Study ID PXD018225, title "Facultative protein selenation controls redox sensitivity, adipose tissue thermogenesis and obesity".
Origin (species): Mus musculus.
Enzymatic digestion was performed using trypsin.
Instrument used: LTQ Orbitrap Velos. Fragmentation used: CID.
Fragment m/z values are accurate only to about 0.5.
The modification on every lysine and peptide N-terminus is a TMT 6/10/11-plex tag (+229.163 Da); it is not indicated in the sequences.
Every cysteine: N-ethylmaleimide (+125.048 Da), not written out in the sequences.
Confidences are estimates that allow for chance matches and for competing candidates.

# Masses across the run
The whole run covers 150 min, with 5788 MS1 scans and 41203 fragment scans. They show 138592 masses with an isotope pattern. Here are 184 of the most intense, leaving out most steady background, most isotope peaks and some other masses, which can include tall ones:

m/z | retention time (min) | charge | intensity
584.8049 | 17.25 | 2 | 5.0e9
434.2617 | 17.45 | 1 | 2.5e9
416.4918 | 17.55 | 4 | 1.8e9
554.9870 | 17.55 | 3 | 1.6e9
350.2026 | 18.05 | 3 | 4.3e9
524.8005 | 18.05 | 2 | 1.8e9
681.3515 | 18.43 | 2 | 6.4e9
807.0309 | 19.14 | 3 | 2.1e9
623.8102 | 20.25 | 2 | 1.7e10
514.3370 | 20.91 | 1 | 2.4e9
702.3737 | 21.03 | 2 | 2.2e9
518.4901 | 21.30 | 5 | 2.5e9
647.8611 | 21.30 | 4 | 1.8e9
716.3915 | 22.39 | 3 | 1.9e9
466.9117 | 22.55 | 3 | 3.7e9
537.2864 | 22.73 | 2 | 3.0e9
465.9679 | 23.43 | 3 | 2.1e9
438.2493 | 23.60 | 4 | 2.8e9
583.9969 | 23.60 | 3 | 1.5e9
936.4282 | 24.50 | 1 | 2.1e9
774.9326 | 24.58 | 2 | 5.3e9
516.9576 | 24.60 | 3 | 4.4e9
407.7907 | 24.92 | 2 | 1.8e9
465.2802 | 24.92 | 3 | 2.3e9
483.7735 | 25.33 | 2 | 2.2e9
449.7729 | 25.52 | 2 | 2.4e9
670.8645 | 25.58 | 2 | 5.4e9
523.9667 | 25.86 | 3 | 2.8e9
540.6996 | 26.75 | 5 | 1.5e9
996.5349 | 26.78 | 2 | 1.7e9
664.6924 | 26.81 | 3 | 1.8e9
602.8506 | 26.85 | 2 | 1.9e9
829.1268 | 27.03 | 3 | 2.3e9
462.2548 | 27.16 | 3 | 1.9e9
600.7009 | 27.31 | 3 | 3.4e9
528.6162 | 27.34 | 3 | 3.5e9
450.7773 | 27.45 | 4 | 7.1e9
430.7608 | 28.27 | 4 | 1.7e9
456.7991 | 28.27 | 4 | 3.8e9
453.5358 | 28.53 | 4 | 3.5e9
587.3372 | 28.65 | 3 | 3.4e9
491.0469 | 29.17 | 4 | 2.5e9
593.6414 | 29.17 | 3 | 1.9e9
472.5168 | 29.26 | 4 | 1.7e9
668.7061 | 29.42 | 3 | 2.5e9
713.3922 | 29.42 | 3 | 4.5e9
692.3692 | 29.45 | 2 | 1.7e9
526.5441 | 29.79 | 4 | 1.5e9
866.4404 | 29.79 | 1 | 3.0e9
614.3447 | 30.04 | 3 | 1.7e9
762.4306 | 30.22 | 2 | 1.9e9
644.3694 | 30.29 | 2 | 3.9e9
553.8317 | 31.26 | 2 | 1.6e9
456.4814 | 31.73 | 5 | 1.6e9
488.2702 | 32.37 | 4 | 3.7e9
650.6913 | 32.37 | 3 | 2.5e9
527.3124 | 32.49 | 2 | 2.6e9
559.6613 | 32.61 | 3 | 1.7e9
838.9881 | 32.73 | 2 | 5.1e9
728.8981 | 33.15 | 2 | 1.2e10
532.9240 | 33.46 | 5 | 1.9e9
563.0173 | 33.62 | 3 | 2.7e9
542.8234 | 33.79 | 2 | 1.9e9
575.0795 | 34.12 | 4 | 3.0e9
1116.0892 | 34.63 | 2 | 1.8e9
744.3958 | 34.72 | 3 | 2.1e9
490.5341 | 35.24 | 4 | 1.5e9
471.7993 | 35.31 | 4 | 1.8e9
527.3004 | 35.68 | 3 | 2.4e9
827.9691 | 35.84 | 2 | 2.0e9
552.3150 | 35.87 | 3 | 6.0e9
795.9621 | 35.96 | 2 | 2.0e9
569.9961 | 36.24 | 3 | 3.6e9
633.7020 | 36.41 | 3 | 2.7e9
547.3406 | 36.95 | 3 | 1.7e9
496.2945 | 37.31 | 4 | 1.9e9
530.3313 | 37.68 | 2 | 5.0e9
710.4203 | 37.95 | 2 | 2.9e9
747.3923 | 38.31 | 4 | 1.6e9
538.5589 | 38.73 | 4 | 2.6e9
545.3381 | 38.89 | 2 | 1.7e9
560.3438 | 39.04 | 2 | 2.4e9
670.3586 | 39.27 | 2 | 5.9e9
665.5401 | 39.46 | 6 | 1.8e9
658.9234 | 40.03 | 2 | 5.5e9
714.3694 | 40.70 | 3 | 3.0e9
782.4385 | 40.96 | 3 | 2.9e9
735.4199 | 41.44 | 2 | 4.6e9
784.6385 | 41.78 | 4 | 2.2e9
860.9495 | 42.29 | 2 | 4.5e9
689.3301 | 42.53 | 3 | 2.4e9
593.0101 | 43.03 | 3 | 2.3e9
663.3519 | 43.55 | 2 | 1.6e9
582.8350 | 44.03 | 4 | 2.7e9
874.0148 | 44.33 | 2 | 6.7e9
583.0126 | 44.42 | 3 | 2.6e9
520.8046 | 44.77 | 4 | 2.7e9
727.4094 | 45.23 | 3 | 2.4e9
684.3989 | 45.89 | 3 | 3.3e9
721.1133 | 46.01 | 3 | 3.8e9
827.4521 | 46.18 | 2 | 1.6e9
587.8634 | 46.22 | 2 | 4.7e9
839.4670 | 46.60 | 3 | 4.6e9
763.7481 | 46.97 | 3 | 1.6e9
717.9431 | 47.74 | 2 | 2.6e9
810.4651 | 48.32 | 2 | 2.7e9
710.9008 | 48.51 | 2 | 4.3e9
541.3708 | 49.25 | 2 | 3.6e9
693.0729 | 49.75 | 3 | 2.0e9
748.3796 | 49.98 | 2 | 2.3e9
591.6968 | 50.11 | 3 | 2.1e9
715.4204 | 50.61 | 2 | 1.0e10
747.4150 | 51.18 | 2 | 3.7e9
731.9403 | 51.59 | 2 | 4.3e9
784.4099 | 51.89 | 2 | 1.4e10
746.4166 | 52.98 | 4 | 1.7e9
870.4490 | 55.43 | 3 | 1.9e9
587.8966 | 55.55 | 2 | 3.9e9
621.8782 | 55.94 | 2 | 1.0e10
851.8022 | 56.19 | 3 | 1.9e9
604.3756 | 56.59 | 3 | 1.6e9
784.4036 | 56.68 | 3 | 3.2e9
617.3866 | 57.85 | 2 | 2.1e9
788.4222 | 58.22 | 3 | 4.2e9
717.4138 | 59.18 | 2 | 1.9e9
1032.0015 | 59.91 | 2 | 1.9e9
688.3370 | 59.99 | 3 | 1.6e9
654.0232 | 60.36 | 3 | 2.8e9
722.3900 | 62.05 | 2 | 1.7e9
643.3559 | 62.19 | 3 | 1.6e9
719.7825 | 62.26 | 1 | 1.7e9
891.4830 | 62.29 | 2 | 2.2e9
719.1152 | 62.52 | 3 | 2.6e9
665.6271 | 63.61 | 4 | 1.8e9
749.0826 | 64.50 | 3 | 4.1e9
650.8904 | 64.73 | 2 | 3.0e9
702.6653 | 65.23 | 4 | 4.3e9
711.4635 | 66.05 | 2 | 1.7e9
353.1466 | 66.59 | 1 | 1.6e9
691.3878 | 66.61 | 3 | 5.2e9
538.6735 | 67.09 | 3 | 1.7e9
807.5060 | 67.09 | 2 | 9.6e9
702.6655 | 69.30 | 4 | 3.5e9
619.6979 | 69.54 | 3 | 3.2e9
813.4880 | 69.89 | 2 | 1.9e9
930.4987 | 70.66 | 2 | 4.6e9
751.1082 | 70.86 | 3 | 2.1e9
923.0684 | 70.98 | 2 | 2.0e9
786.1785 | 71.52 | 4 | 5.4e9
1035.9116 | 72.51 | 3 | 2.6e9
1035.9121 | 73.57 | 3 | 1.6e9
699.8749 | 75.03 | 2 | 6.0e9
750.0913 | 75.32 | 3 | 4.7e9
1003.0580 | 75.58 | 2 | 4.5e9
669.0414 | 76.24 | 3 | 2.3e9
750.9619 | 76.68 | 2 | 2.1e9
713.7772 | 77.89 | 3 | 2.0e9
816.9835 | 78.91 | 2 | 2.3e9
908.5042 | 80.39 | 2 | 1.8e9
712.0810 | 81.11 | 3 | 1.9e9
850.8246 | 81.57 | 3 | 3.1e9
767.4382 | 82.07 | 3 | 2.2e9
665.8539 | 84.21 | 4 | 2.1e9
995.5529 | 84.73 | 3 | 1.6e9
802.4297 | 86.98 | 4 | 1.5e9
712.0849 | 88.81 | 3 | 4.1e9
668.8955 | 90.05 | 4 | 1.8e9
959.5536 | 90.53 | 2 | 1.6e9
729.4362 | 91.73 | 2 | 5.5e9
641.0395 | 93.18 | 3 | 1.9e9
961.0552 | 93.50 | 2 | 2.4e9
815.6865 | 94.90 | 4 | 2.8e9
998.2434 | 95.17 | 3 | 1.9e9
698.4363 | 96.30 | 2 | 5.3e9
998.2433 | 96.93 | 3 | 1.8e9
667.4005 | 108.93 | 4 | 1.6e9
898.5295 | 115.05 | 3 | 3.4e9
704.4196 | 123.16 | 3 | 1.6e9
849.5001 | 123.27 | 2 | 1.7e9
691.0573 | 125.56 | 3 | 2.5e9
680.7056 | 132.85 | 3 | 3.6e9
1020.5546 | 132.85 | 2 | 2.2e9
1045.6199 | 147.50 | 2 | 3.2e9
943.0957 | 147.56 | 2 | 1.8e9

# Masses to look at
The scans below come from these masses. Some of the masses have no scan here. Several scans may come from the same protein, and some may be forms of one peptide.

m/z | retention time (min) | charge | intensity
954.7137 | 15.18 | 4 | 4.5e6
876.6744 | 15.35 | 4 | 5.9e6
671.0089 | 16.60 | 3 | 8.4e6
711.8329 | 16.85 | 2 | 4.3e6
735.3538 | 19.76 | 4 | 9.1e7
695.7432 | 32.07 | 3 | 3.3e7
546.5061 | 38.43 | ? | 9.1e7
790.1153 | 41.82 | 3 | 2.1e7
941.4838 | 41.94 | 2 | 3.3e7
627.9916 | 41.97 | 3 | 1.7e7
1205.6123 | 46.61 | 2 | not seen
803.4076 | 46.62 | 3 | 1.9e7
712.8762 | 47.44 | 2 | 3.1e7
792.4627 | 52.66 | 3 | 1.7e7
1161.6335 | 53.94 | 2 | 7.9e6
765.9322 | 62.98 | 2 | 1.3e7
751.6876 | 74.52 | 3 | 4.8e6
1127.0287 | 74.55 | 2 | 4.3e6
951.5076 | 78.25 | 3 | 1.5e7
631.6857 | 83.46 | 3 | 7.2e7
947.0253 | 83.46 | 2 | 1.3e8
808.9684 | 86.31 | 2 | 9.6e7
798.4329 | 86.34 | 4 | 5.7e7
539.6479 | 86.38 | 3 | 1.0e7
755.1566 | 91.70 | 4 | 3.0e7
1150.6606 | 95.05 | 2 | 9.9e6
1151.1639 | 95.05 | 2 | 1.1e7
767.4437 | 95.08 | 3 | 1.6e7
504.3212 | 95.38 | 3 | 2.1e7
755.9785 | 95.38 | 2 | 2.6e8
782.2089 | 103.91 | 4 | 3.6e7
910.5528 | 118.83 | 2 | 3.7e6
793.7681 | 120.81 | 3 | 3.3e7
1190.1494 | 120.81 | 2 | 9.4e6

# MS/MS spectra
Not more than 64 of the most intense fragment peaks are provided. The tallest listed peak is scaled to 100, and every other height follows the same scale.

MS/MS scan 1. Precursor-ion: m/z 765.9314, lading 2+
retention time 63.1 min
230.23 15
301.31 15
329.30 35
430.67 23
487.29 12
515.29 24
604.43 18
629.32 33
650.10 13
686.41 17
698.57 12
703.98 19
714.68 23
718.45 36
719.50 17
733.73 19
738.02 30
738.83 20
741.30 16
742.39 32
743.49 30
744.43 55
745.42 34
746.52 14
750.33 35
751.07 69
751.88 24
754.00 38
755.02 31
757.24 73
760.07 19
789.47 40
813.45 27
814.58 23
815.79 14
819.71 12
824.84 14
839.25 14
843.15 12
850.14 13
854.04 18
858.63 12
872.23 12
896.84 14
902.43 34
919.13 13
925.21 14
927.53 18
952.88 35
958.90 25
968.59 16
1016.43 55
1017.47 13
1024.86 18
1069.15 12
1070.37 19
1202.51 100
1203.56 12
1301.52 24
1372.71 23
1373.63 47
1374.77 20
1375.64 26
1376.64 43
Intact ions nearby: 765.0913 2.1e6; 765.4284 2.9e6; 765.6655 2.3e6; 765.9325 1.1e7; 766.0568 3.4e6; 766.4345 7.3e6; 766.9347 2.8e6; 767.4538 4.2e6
Peak annotations:
y2 604.43
y3 718.45
y4 789.47
y5 902.43
y6 1016.43
y7 1202.51
b1 329.30
b2 515.29
b3 629.32
b4 742.39
b5 813.45
b6 927.53
a1 301.31
a2 487.29
precursor-H2O^2 757.24
y3 iso1 719.50
y6 iso1 1017.47
y7 iso1 1203.56
Putative peptide: VWNLANCK 99%
From: Small ribosomal subunit protein RACK1 (Rack1, P68040)

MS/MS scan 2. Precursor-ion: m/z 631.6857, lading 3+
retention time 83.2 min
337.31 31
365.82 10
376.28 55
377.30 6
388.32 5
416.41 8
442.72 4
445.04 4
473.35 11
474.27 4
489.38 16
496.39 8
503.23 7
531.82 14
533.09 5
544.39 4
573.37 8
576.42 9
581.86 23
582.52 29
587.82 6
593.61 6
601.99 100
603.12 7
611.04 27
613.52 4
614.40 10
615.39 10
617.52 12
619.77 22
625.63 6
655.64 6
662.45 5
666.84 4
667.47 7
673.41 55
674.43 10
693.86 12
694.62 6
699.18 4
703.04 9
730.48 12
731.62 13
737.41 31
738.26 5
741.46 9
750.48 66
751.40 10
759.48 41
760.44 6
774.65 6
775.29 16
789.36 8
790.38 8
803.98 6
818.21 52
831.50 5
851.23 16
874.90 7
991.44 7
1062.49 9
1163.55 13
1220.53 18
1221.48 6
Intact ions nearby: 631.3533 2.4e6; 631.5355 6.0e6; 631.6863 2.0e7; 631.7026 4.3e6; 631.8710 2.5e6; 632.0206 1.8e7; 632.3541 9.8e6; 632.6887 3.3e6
Peak annotations:
y1 376.28
y2 489.38
y3 576.42
y4 673.41
y4^2 337.31
y5 730.48
y5^2 365.82
y6 831.50
y6^2 416.41
b5 991.44
b6 1062.49
b6^2 531.82
b7 1163.55
b7^2 582.52
b8 1220.53
b8^2 611.04
b10^2 703.04
b11^2 759.48
y7-H2O^2 442.72
b7-H2O^2 573.37
b10-H2O^2 693.86
b11-H2O^2 750.48
y1 iso1 377.30
y4 iso1 674.43
b8 iso1 1221.48
Putative peptide: YWLCAATGPSIK 99%
From: Small ribosomal subunit protein RACK1 (Rack1, P68040)

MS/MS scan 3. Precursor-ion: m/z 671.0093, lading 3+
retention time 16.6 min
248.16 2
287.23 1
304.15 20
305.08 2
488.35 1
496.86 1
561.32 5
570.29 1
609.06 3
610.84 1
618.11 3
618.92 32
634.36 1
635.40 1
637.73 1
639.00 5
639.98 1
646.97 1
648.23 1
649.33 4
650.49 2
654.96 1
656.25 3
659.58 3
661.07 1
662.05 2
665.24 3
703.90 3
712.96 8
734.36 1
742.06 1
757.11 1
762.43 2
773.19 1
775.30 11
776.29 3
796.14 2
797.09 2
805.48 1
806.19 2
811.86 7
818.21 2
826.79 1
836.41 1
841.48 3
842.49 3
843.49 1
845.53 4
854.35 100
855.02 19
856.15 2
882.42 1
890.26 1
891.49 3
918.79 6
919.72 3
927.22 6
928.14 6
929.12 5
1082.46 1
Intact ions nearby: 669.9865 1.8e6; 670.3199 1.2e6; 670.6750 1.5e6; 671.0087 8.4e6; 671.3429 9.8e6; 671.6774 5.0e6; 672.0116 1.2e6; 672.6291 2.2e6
Peak annotations:
y2 304.15
y7 775.30
y11^2 762.43
b3 845.53
b5^2 561.32
b6^2 618.92
b8^2 712.96
b10^2 797.09
b11^2 854.35
b12^2 918.79
y6-H2O 656.25
b8-H2O^2 703.90
precursor-H2O^3 665.24
y7 iso1 776.29
Putative peptide: EEKFEDTSPADER 99%
From: Heat shock protein 75 kDa, mitochondrial (Trap1, Q9CQN1)

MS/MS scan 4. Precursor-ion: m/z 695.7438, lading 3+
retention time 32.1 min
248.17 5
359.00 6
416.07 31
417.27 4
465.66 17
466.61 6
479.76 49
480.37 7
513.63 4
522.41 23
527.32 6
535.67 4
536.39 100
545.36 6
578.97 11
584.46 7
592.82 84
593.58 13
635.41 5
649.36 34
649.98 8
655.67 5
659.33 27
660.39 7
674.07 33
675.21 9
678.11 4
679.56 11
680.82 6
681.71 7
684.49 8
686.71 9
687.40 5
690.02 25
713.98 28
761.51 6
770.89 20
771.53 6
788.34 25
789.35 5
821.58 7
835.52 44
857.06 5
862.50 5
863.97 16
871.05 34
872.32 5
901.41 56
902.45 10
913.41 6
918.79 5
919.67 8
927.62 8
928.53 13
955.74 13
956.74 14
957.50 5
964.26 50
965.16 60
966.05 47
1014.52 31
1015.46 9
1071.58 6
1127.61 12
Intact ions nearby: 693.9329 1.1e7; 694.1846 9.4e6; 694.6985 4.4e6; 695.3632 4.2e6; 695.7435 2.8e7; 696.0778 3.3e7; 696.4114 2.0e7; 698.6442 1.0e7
Peak annotations:
y5 545.36
y6 659.33
y7 788.34
y8 901.41
y9 1014.52
y10 1127.61
y13^2 863.97
b4^2 479.76
b5 1071.58
b5^2 536.39
b6^2 592.82
b7^2 649.36
b8^2 713.98
b9^2 770.89
b10^2 835.52
b11^2 871.05
b12^2 927.62
b3^2 or y4 416.07
precursor-H2O^3 690.02
y6 iso1 660.39
y7 iso1 789.35
y8 iso1 902.45
y9 iso1 1015.46
Putative peptide: EKNQLILENEALGR 99%
From: Golgin-45 (Blzf1, Q8R2X8)

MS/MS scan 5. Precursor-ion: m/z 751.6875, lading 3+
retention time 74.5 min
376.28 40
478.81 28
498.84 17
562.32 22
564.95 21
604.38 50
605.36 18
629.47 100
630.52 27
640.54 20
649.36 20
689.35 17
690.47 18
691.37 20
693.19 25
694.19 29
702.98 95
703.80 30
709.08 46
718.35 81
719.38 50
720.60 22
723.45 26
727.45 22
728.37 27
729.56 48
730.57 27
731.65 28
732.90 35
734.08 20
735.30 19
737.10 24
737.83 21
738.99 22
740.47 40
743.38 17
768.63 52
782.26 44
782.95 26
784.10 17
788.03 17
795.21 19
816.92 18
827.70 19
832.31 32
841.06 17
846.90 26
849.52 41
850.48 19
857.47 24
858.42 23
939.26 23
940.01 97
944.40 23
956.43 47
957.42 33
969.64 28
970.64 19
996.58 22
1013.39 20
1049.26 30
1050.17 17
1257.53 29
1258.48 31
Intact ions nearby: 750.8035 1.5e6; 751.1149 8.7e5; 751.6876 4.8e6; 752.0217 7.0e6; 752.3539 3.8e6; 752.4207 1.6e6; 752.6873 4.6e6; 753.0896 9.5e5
Peak annotations:
y1 376.28
y2 604.38
y3 718.35
y4 849.52
y5 996.58
y8^2 649.36
b5 857.47
b6 956.43
b8^2 564.95
b9 1257.53
b9^2 629.47
b10^2 702.98
b11^2 768.63
y2 iso1 605.36
y4 iso1 850.48
b6 iso1 957.42
Putative peptide: EAAQCVGDEFMNCK 99%
From: Sorting nexin-8 (Snx8, Q8CFD4)

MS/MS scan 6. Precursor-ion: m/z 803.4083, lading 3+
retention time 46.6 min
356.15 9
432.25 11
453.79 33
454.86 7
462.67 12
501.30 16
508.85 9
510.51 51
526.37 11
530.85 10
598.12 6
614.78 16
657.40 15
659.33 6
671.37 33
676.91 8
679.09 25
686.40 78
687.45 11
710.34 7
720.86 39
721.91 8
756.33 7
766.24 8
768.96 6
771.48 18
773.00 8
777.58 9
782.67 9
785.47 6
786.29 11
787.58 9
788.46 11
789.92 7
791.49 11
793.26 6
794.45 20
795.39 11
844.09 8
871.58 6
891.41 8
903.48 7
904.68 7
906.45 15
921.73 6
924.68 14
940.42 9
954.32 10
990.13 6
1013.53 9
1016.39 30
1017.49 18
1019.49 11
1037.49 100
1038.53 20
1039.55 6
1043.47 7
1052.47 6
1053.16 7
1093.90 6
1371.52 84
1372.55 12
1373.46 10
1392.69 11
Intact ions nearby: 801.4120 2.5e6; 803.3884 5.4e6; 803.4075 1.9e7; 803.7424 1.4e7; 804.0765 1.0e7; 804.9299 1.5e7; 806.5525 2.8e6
Peak annotations:
y4 432.25
y6 659.33
y7 788.46
y9 1016.39
y9^2 508.85
y12 1371.52
y12^2 686.40
y14^2 793.26
y17^2 954.32
b3 501.30
b4 598.12
b8 1037.49
b11 1392.69
b18^2 1053.16
b8-H2O 1019.49
b8 iso1 1038.53
y12 iso1 1372.55
Putative peptide: VGDPPQTLPEEPMEVQGAER 90%
From: Large proline-rich protein BAG6 (Bag6, Q9Z1R2)

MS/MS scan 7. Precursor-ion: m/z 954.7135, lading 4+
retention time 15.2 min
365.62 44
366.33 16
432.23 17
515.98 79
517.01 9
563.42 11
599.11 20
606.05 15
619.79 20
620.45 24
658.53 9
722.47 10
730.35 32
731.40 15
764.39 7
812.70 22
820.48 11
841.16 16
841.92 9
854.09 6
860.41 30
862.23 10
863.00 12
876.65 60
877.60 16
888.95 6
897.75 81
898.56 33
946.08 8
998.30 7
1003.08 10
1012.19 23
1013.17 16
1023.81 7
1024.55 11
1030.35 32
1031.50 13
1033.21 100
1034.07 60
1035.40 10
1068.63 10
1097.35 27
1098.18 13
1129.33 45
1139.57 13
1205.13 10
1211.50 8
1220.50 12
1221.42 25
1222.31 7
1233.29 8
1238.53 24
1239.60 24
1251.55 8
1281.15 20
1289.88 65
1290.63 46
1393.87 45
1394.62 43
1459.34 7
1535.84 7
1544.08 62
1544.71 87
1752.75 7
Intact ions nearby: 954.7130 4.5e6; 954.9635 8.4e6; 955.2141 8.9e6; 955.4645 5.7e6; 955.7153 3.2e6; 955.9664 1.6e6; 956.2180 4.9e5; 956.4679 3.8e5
Peak annotations:
y4 432.23
y10 1030.35
y10^2 515.98
y13^2 658.53
y15^2 722.47
y17^2 820.48
y22^2 1033.21
y27^2 1233.29
y28^2 1289.88
y28^3 860.41
y34^2 1544.08
b5 730.35
b5^2 365.62
b10^2 563.42
b11 1238.53
b11^2 619.79
b15^2 812.70
b16^2 841.16
b17^2 876.65
b20^2 1012.19
b26^2 1251.55
b29^2 1393.87
y28-H2O^3 854.09
b11-H2O 1220.50
b11-NH3 1221.42
b20-H2O^2 1003.08
y19^2 or y29^3 897.75
y23^2 or b9 1068.63
y24^2 or a10 1097.35
b5 iso1 731.40
y10 iso1 1031.50
b11-NH3 iso1 1222.31
b11 iso1 1239.60
Putative peptide: GDRGDP[Oxidation]GPAGLP[Oxidation]GSQGAP[Oxidation]GTPGPVGAP[Oxidation]GDAGQRGEP[Oxidation]GSR 30%
From: Collagen alpha-2(V) chain (Col5a2, Q3U962), if the peptide is right

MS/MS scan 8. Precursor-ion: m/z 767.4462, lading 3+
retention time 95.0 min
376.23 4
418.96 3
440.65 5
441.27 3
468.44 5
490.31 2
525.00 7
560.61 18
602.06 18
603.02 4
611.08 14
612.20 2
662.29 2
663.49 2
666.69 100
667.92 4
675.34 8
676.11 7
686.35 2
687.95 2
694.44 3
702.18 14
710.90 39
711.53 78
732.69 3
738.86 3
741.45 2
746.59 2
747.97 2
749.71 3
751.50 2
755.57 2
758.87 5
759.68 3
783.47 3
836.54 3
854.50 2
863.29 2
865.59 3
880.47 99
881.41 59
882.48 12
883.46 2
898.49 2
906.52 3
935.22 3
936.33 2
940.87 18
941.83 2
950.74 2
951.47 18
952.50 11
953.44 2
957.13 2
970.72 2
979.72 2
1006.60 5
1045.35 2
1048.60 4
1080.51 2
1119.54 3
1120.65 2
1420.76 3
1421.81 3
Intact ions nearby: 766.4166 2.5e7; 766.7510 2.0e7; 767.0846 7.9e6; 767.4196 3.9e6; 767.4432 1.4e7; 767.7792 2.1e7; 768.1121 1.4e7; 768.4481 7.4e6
Peak annotations:
y6 686.35
y7 783.47
y8 880.47
y9 951.47
y10 1080.51
b6 836.54
b8 1048.60
b9 1119.54
b9^2 560.61
b10^2 611.08
b11^2 675.34
b12 1420.76
b12^2 710.90
b10-H2O^2 602.06
b11-H2O^2 666.69
b12-H2O^2 702.18
y8 iso1 881.41
y9 iso1 952.50
b9 iso1 1120.65
b12 iso1 1421.81
Putative peptide: LAPPEVVIATEAPPPSLVDR 99%
From: Protein Abitram (Abitram, Q80ZQ9)

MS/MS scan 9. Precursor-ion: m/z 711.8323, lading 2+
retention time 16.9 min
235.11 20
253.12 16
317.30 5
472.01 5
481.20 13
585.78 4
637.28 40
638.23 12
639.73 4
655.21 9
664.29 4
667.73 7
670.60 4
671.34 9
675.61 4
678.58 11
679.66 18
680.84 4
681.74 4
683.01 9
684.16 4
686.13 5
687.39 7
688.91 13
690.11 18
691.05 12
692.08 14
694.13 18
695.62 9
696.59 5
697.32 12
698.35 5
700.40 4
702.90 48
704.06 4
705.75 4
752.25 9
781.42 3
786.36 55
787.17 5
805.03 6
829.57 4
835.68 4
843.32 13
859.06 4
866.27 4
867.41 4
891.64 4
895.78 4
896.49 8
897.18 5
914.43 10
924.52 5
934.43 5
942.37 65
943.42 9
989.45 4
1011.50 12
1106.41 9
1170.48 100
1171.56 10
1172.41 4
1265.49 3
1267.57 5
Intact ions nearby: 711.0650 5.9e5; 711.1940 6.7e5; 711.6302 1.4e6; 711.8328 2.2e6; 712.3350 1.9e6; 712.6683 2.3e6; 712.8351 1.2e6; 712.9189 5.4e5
Peak annotations:
y2 253.12
y3 481.20
y5 637.28
y6 752.25
y9 1106.41
b1 317.30
b4 671.34
b5 786.36
b6 843.32
b7 942.37
b8 1170.48
b9 1267.57
y2-H2O 235.11
b7-H2O 924.52
a7 914.43
precursor-H2O^2 702.90
y5 iso1 638.23
b5 iso1 787.17
b7 iso1 943.42
b8 iso1 1171.56
Putative peptide: SPQEDGVCPH 99%
From: Sorting nexin-8 (Snx8, Q8CFD4)

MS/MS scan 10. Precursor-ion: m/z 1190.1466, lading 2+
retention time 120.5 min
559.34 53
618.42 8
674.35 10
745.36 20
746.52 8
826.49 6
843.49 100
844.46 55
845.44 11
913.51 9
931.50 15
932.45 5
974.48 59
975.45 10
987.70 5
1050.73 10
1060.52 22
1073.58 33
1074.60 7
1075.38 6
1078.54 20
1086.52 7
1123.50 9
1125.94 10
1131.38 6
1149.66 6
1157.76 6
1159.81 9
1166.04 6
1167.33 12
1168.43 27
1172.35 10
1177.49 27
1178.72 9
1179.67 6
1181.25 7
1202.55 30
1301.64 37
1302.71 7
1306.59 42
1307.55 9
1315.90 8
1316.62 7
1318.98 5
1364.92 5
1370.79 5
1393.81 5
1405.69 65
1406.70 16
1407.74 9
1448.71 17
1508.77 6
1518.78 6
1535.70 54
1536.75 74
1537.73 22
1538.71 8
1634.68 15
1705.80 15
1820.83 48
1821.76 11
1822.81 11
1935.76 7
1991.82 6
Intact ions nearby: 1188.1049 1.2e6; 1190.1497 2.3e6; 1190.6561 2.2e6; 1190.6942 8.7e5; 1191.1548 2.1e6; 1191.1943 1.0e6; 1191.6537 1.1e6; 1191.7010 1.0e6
Peak annotations:
y3 618.42
y5 843.49
y6 974.48
y7 1073.58
y8 1202.55
y9 1301.64
y10 1448.71
y11 1535.70
y12 1634.68
y13 1820.83
b3 559.34
b4 745.36
b6 931.50
b7 1078.54
b8 1177.49
b9 1306.59
b10 1405.69
b11 1536.75
b6-H2O 913.51
b7-H2O 1060.52
a8 1149.66
a11 1508.77
precursor-H2O^2 1181.25
b6 iso1 932.45
y6 iso1 975.45
y7 iso1 1074.60
y9 iso1 1302.71
b9 iso1 1307.55
b10 iso1 1406.70
b11 iso1 1537.73
y13 iso1 1821.76
Putative peptide: TIDWVSFVEVMPQNQK 99%
From: ATP synthase peripheral stalk subunit d, mitochondrial (Atp5pd, Q9DCX2)

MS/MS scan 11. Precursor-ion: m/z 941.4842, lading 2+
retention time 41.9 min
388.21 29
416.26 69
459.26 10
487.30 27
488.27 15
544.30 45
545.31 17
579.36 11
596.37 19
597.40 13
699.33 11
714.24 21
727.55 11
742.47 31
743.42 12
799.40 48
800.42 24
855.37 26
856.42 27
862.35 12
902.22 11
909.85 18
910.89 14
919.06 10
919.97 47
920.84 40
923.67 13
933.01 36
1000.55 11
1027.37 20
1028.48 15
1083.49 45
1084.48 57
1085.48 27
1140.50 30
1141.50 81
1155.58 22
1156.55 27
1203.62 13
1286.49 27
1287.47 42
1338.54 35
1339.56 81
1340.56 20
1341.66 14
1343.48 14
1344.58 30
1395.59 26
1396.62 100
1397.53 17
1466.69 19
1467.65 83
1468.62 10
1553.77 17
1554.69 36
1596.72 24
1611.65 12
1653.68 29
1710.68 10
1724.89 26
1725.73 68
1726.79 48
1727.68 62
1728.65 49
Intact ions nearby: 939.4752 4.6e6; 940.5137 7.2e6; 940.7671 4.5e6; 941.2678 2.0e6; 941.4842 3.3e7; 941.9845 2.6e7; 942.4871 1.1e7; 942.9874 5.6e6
Peak annotations:
y6 596.37
y7 727.55
y9 855.37
y11 1083.49
y12 1140.50
y14 1338.54
y15 1395.59
y16 1466.69
b2 416.26
b3 487.30
b4 544.30
b6 742.47
b7 799.40
b9 1027.37
b10 1084.48
b11 1155.58
b12 1286.49
b13 1343.48
b15 1553.77
y6-NH3 579.36
a2 388.21
a3 459.26
b4 iso1 545.31
b6 iso1 743.42
b7 iso1 800.42
b9 iso1 1028.48
b10 iso1 1085.48
Putative peptide: GEAGPTGPMGAMGPLGPR 99%
From: Collagen alpha-2(V) chain (Col5a2, Q3U962)

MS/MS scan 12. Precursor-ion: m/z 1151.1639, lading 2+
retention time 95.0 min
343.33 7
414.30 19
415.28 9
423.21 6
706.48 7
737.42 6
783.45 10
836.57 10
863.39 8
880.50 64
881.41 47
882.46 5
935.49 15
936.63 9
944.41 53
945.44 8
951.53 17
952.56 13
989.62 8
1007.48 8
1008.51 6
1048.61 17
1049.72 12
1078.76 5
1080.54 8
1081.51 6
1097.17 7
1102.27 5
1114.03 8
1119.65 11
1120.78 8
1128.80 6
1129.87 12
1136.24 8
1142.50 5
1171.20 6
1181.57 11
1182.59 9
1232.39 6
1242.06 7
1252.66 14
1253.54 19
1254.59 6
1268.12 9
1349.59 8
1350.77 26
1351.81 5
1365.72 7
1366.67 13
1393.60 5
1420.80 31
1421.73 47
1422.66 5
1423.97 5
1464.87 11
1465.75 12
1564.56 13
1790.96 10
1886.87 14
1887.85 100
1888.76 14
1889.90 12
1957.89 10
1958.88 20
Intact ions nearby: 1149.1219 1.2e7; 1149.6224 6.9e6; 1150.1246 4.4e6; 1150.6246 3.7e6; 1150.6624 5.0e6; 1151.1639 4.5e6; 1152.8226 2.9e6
Peak annotations:
y7 783.45
y8 880.50
y9 951.53
y10 1080.54
y11 1181.57
y12 1252.66
y13 1365.72
y14 1464.87
y18 1886.87
y18^2 944.41
b1 343.33
b2 414.30
b5 737.42
b6 836.57
b7 935.49
b8 1048.61
b9 1119.65
b12 1420.80
y8-NH3 863.39
b7 iso1 936.63
y9 iso1 952.56
b8 iso1 1049.72
y10 iso1 1081.51
b9 iso1 1120.78
y11 iso1 1182.59
y14 iso1 1465.75
Putative peptide: LAPPEVVIATEAPPPSLVDR with an M+1 precursor 99%
From: Protein Abitram (Abitram, Q80ZQ9)

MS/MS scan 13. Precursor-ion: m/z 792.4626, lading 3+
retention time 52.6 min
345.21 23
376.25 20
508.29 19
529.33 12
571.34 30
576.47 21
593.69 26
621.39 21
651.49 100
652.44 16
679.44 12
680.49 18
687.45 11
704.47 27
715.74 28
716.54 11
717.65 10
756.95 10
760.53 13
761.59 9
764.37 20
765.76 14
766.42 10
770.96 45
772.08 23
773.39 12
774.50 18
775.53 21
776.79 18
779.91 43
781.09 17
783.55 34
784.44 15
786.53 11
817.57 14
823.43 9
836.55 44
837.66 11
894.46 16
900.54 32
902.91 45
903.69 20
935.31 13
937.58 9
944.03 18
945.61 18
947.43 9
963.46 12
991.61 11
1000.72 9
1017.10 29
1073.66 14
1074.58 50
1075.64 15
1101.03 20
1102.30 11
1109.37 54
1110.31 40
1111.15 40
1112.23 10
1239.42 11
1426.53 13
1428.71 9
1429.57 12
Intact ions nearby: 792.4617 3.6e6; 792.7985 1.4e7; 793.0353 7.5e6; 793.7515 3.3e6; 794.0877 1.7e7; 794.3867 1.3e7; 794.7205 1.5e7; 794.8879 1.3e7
Peak annotations:
y1 376.25
y3 576.47
y4 704.47
y5 817.57
y6 945.61
y7 1074.58
y11^2 902.91
y13^2 1017.10
b3 571.34
b7^2 651.49
b9^2 779.91
b10^2 836.55
b11^2 900.54
b12^2 944.03
b13^2 1000.72
y4-NH3 687.45
b9-H2O^2 770.96
b13-H2O^2 991.61
precursor-H2O^3 786.53
y7 iso1 1075.64
Putative peptide: ILDKEEDEQLQSLK 99%
From: Ras association domain-containing protein 3 (Rassf3, Q99P51)

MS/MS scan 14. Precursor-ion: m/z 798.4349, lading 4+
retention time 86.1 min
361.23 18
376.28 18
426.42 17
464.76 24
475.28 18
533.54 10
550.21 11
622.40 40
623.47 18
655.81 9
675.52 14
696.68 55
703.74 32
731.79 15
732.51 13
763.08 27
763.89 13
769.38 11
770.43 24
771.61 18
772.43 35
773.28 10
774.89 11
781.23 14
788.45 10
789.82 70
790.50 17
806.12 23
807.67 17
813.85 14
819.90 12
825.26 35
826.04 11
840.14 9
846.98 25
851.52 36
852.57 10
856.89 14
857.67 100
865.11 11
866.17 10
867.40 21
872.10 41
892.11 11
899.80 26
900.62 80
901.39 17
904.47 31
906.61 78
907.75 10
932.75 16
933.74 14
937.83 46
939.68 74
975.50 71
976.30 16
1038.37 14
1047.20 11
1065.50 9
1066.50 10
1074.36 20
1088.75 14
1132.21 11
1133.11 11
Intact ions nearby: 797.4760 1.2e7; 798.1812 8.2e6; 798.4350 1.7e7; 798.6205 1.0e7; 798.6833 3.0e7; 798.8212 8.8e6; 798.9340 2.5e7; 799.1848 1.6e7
Peak annotations:
y1 376.28
y2 475.28
y3 622.40
y8^2 696.68
y10^2 789.82
y11^2 825.26
y13^2 932.75
b1 361.23
b6 851.52
b12^2 807.67
b13^2 865.11
b14^2 900.62
y3 iso1 623.47
b6 iso1 852.57
Putative peptide: MPPPQAFTCNTADAPSKDIFVK 99%
From: Mitochondrial Rho GTPase 1 (Rhot1, Q8BG51)

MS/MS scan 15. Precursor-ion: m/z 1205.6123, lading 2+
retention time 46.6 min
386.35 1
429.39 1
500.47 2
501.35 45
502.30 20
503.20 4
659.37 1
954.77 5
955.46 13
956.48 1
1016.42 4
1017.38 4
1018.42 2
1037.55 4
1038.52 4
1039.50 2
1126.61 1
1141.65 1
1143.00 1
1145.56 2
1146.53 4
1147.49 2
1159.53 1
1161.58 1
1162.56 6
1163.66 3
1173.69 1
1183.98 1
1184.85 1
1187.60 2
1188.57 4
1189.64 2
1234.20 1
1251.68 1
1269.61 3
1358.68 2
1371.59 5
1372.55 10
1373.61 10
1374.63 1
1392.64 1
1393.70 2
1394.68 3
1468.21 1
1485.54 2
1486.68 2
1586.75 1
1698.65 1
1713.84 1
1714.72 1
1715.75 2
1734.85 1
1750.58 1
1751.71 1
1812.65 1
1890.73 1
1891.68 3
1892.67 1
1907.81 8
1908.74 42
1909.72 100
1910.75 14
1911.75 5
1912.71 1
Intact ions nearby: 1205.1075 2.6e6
Peak annotations:
y9 1016.42
y10 1145.56
y12 1371.59
y17 1907.81
b3 501.35
b8 1037.55
b3 iso1 502.30
Putative peptide: VGDPPQTLPEEPMEVQGAER with an M+2 precursor 85%
From: Large proline-rich protein BAG6 (Bag6, Q9Z1R2)

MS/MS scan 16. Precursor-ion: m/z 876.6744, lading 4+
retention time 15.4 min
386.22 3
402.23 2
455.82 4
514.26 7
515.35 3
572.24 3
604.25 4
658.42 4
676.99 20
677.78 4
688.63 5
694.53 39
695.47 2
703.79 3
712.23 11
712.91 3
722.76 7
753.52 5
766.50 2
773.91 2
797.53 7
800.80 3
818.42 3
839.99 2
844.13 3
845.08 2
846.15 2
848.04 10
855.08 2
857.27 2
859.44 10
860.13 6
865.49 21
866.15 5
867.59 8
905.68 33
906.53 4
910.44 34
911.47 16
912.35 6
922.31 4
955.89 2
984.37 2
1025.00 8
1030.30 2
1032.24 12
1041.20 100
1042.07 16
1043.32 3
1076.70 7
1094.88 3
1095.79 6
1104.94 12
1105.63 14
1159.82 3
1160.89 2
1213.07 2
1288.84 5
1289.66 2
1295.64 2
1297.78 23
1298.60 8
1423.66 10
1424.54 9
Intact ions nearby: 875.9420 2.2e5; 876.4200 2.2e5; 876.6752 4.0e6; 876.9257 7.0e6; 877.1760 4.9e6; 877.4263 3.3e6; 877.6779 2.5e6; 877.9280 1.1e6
Peak annotations:
y13^2 658.42
y19^2 905.68
y20^2 955.89
y21^2 984.37
y22^2 1041.20
y22^3 694.53
y23^2 1076.70
y24^2 1104.94
y28^2 1297.78
y28^3 865.49
b2 402.23
b4 572.24
b8 910.44
b12 1295.64
b13^2 676.99
b14 1423.66
b17^2 848.04
y22-H2O^2 1032.24
y28-H2O^3 859.44
b8 iso1 911.47
b14 iso1 1424.54
Putative peptide: GDP[Oxidation]GPAGLP[Oxidation]GSQGAP[Oxidation]GTP[Oxidation]GPVGAP[Oxidation]GDAGQRGEP[Oxidation]GSR 35%
From: Collagen alpha-2(V) chain (Col5a2, Q3U962), if the peptide is right

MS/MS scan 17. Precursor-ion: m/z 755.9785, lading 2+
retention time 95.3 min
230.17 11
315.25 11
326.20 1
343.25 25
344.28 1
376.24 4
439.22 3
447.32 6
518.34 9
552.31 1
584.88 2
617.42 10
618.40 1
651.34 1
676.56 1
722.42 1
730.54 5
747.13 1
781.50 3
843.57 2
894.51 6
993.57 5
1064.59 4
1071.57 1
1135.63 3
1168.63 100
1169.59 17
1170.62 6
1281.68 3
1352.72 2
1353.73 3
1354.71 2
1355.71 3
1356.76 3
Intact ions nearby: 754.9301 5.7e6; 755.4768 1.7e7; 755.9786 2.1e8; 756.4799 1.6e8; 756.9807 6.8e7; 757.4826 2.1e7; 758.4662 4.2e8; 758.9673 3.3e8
Peak annotations:
y1 376.24
y2 447.32
y3 518.34
y4 617.42
y5 730.54
y6 843.57
y8 1168.63
b1 343.25
b4 781.50
b5 894.51
b6 993.57
b7 1064.59
b8 1135.63
a1 315.25
y4 iso1 618.40
y8 iso1 1169.59
Putative peptide: IPCLIVAAK 99%
From: Mitochondrial Rho GTPase 1 (Rhot1, Q8BG51)

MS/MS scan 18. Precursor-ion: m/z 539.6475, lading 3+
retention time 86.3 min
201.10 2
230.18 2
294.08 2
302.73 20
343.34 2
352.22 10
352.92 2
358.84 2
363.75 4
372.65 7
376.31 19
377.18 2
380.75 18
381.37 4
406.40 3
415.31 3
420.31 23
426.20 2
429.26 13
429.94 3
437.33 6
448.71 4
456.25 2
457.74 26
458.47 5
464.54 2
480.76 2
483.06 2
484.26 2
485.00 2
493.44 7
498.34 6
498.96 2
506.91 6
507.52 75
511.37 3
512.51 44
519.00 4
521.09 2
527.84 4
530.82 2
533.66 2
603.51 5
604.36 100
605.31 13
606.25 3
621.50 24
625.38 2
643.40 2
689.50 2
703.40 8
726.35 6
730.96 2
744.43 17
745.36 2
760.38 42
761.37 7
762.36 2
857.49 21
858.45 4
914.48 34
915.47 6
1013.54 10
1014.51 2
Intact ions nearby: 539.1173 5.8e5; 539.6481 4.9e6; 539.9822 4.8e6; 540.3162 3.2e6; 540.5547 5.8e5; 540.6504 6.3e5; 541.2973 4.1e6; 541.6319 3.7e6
Peak annotations:
y1 376.31
y2 604.36
y2^2 302.73
y3 703.40
y3^2 352.22
y4 760.38
y4^2 380.75
y5^2 437.33
b3 643.40
b4 744.43
b5 857.49
b5^2 429.26
b6 914.48
b6^2 457.74
b7 1013.54
b7^2 507.52
b8^2 621.50
b2-H2O 511.37
b4-H2O^2 363.75
b5-H2O^2 420.31
b6-H2O^2 448.71
b7-H2O^2 498.34
y1 iso1 377.18
y2 iso1 605.31
b4 iso1 745.36
y4 iso1 761.37
b5 iso1 858.45
b6 iso1 915.47
b7 iso1 1014.51
Putative peptide: LWNTLGVCK 99%
From: Small ribosomal subunit protein RACK1 (Rack1, P68040)

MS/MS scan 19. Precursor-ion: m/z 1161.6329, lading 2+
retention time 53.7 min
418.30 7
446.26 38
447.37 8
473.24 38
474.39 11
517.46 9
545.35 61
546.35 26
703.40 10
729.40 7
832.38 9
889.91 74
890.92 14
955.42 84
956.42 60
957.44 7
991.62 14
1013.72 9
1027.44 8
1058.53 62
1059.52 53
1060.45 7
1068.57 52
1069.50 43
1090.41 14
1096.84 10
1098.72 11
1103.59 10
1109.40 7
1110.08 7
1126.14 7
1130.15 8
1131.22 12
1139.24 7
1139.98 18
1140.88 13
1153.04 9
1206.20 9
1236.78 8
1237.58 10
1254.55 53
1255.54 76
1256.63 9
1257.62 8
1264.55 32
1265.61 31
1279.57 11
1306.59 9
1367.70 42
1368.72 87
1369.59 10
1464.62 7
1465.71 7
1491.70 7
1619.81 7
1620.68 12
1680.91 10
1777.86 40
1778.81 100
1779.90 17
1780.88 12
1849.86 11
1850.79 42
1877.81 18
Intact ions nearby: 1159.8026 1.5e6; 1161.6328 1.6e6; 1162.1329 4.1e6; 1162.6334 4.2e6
Peak annotations:
y2 473.24
y4 703.40
y5 832.38
y7 1058.53
y9 1254.55
y10 1367.70
y13 1680.91
y14 1777.86
y14^2 889.91
b2 446.26
b3 545.35
b7 955.42
b8 1068.57
b10 1264.55
b13 1619.81
b15 1849.86
y9-NH3 1237.58
y11-H2O 1464.62
a2 418.30
b2 iso1 447.37
y2 iso1 474.39
b3 iso1 546.35
b7 iso1 956.42
b8 iso1 1069.50
b10 iso1 1265.61
Putative peptide: SEVPPTDIPVPEETEPK 99%
From: Glucosidase 2 subunit beta (Prkcsh, O08795)

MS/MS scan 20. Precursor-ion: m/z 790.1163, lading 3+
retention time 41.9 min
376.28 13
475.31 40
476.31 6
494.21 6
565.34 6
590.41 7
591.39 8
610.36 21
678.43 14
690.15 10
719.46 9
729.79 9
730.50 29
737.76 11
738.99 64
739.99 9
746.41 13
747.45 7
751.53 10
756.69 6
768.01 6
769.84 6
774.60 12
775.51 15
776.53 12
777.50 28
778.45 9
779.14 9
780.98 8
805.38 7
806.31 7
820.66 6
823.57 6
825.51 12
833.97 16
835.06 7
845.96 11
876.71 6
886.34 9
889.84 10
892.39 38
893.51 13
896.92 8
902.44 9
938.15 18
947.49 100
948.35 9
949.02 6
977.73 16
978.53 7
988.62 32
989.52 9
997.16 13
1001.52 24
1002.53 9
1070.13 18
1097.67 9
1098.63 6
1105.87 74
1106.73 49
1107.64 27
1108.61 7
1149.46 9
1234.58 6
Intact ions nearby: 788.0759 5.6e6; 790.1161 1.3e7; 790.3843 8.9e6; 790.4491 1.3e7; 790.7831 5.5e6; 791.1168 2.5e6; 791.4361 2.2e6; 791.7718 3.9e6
Peak annotations:
y1 376.28
y2 475.31
y3 590.41
y4 719.46
y6^2 610.36
y8^2 738.99
y10^2 845.96
y11^2 902.44
y12^2 938.15
y13^2 988.62
b2 494.21
b3 565.34
b4 678.43
b5 777.50
b6 892.39
b8 1149.46
b10^2 825.51
b11^2 889.84
b12^2 947.49
b13^2 997.16
b5 iso1 778.45
b6 iso1 893.51
Putative peptide: YTALVDQEE[Methyl]KEDVK 85%
From: ATP synthase peripheral stalk subunit d, mitochondrial (Atp5pd, Q9DCX2)

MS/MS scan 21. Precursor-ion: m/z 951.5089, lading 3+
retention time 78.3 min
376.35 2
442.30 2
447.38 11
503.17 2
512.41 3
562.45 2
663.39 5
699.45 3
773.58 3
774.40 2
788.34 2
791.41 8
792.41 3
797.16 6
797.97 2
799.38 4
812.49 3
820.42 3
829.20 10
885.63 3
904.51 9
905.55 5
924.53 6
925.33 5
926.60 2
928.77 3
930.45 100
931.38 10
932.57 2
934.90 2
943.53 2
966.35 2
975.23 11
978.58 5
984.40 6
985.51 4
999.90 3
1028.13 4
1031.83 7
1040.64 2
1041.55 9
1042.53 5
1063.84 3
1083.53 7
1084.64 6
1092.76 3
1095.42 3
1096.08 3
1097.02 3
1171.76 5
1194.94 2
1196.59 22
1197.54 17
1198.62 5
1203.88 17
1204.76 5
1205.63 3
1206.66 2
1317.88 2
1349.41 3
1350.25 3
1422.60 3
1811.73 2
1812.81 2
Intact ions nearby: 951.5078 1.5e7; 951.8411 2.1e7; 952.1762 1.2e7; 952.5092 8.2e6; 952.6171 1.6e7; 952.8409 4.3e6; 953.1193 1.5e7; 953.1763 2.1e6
Peak annotations:
y1 376.35
y2 447.38
y3 562.45
y4 663.39
y5 791.41
y6 904.51
y7 1041.55
y12^2 829.20
y13^2 885.63
y14^2 934.90
b2 442.30
b4 799.38
b6 984.40
b7 1083.53
b8 1196.59
b10 1422.60
b14^2 975.23
b18^2 1203.88
y5 iso1 792.41
y6 iso1 905.55
b6 iso1 985.51
y7 iso1 1042.53
b8 iso1 1197.54
Putative peptide: LVCEGQVLPEM[Oxidation]EIHLQTDAK 99%
From: Heat shock protein 75 kDa, mitochondrial (Trap1, Q9CQN1)

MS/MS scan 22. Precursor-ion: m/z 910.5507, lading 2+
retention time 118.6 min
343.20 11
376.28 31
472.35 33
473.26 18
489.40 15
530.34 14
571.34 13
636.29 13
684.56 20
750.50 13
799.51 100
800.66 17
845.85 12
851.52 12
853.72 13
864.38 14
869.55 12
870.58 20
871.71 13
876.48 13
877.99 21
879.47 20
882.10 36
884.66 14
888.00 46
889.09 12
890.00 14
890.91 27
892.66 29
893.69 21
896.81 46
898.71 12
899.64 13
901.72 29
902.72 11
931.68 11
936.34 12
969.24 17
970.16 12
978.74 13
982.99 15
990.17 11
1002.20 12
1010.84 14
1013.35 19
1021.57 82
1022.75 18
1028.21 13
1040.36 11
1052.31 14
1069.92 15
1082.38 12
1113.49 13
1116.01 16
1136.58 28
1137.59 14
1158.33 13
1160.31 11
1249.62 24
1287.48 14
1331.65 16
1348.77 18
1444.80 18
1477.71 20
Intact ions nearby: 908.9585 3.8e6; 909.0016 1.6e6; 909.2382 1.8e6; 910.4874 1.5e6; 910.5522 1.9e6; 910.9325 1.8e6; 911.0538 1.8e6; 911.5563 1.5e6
Peak annotations:
y1 376.28
y2 489.40
y3 636.29
y4 750.50
y5 851.52
y7 1021.57
y8 1136.58
y9 1249.62
y10 1348.77
y11 1477.71
b1 343.20
b2 472.35
b3 571.34
b4 684.56
b5 799.51
b10 1331.65
b11 1444.80
precursor-H2O^2 901.72
b5 iso1 800.66
y7 iso1 1022.75
y8 iso1 1137.59
Putative peptide: LEVLDLGTNFIK 99%
From: Toll-like receptor 7 (Tlr7, P58681)

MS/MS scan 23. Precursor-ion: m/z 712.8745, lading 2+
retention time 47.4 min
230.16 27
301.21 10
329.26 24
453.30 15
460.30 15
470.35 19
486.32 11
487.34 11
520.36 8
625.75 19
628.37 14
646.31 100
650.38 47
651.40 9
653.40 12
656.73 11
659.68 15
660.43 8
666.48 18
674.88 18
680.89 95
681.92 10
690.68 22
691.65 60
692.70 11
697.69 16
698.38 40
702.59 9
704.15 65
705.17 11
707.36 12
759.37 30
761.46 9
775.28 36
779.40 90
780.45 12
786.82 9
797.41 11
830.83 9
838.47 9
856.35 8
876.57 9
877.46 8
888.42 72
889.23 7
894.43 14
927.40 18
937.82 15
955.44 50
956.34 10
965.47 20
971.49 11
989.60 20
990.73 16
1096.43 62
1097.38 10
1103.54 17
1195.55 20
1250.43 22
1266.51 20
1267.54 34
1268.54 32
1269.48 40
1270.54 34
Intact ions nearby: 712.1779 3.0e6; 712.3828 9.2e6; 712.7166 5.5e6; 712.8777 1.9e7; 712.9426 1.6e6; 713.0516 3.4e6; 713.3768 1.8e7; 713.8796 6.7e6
Peak annotations:
y5 650.38
y6 779.40
y7 894.43
y8 965.47
y9 1096.43
b1 329.26
b2 460.30
b4 646.31
b5 775.28
b6 888.42
b7 989.60
b8 1103.54
y4-NH3 520.36
b4-H2O 628.37
b7-H2O 971.49
a1 301.21
precursor-H2O^2 704.15
y5 iso1 651.40
y6 iso1 780.45
b6 iso1 889.23
b7 iso1 990.73
y9 iso1 1097.38
Putative peptide: VMADELTNFR 99%
From: Golgin-45 (Blzf1, Q8R2X8)

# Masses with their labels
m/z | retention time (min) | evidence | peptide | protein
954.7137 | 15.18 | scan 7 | GDRGDP[Oxidation]GPAGLP[Oxidation]GSQGAP[Oxidation]GTPGPVGAP[Oxidation]GDAGQRGEP[Oxidation]GSR (only a guess) | Col5a2, if the peptide is right
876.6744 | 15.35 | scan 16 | GDP[Oxidation]GPAGLP[Oxidation]GSQGAP[Oxidation]GTP[Oxidation]GPVGAP[Oxidation]GDAGQRGEP[Oxidation]GSR (only a guess) | Col5a2, if the peptide is right
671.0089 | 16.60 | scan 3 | EEKFEDTSPADER | Trap1
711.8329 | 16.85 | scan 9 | SPQEDGVCPH | Snx8
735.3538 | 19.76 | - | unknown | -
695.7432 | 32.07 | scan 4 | EKNQLILENEALGR | Blzf1
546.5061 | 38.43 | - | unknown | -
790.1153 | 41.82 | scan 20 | YTALVDQEE[Methyl]KEDVK | Atp5pd
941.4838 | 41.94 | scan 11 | GEAGPTGPMGAMGPLGPR | Col5a2
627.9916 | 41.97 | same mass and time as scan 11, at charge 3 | GEAGPTGPMGAMGPLGPR | Col5a2
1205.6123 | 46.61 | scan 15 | VGDPPQTLPEEPMEVQGAER with an M+2 precursor | Bag6
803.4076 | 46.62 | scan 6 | VGDPPQTLPEEPMEVQGAER | Bag6
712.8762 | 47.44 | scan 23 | VMADELTNFR | Blzf1
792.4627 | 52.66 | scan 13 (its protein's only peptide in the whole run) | ILDKEEDEQLQSLK | Rassf3 (rests on one peptide)
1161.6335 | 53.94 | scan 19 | SEVPPTDIPVPEETEPK | Prkcsh
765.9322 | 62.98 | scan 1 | VWNLANCK | Rack1
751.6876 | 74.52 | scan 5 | EAAQCVGDEFMNCK | Snx8
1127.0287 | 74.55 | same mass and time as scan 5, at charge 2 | EAAQCVGDEFMNCK | Snx8
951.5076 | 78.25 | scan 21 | LVCEGQVLPEM[Oxidation]EIHLQTDAK | Trap1
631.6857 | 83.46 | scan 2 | YWLCAATGPSIK | Rack1
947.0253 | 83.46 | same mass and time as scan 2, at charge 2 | YWLCAATGPSIK | Rack1
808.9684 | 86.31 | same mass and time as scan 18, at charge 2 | LWNTLGVCK | Rack1
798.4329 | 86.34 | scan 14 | MPPPQAFTCNTADAPSKDIFVK | Rhot1
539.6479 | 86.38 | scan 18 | LWNTLGVCK | Rack1
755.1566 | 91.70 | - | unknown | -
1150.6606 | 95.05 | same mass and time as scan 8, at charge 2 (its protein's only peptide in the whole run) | LAPPEVVIATEAPPPSLVDR | Abitram (rests on one peptide)
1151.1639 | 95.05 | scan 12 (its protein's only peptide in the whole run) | LAPPEVVIATEAPPPSLVDR with an M+1 precursor | Abitram (rests on one peptide)
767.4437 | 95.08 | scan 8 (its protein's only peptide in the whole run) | LAPPEVVIATEAPPPSLVDR | Abitram (rests on one peptide)
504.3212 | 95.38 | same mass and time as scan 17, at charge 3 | IPCLIVAAK | Rhot1
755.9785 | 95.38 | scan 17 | IPCLIVAAK | Rhot1
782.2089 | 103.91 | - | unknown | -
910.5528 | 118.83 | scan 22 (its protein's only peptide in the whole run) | LEVLDLGTNFIK | Tlr7 (rests on one peptide)
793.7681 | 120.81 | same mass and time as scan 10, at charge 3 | TIDWVSFVEVMPQNQK | Atp5pd
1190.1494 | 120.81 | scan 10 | TIDWVSFVEVMPQNQK | Atp5pd

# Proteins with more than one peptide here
- Scans 1, 2 and 18: 3 peptides of Small ribosomal subunit protein RACK1 (Rack1, P68040). These scans cover residues 131-139, 176-183 and 246-257 of its 317 residues.
- Scans 3 and 21: 2 peptides of Heat shock protein 75 kDa, mitochondrial (Trap1, Q9CQN1). These scans cover residues 133-152 and 563-575 of its 706 residues.
- Scans 4 and 23: 2 peptides of Golgin-45 (Blzf1, Q8R2X8). These scans cover residues 186-199 and 227-236 of its 403 residues.
- Scans 5 and 9: 2 peptides of Sorting nexin-8 (Snx8, Q8CFD4). These scans cover residues 183-196 and 450-459 of its 459 residues.
- Scans 10 and 20: 2 peptides of ATP synthase peripheral stalk subunit d, mitochondrial (Atp5pd, Q9DCX2). These scans cover residues 10-25 and 86-99 of its 161 residues.
- Scans 14 and 17: 2 peptides of Mitochondrial Rho GTPase 1 (Rhot1, Q8BG51). These scans cover residues 533-541 and 564-585 of its 631 residues.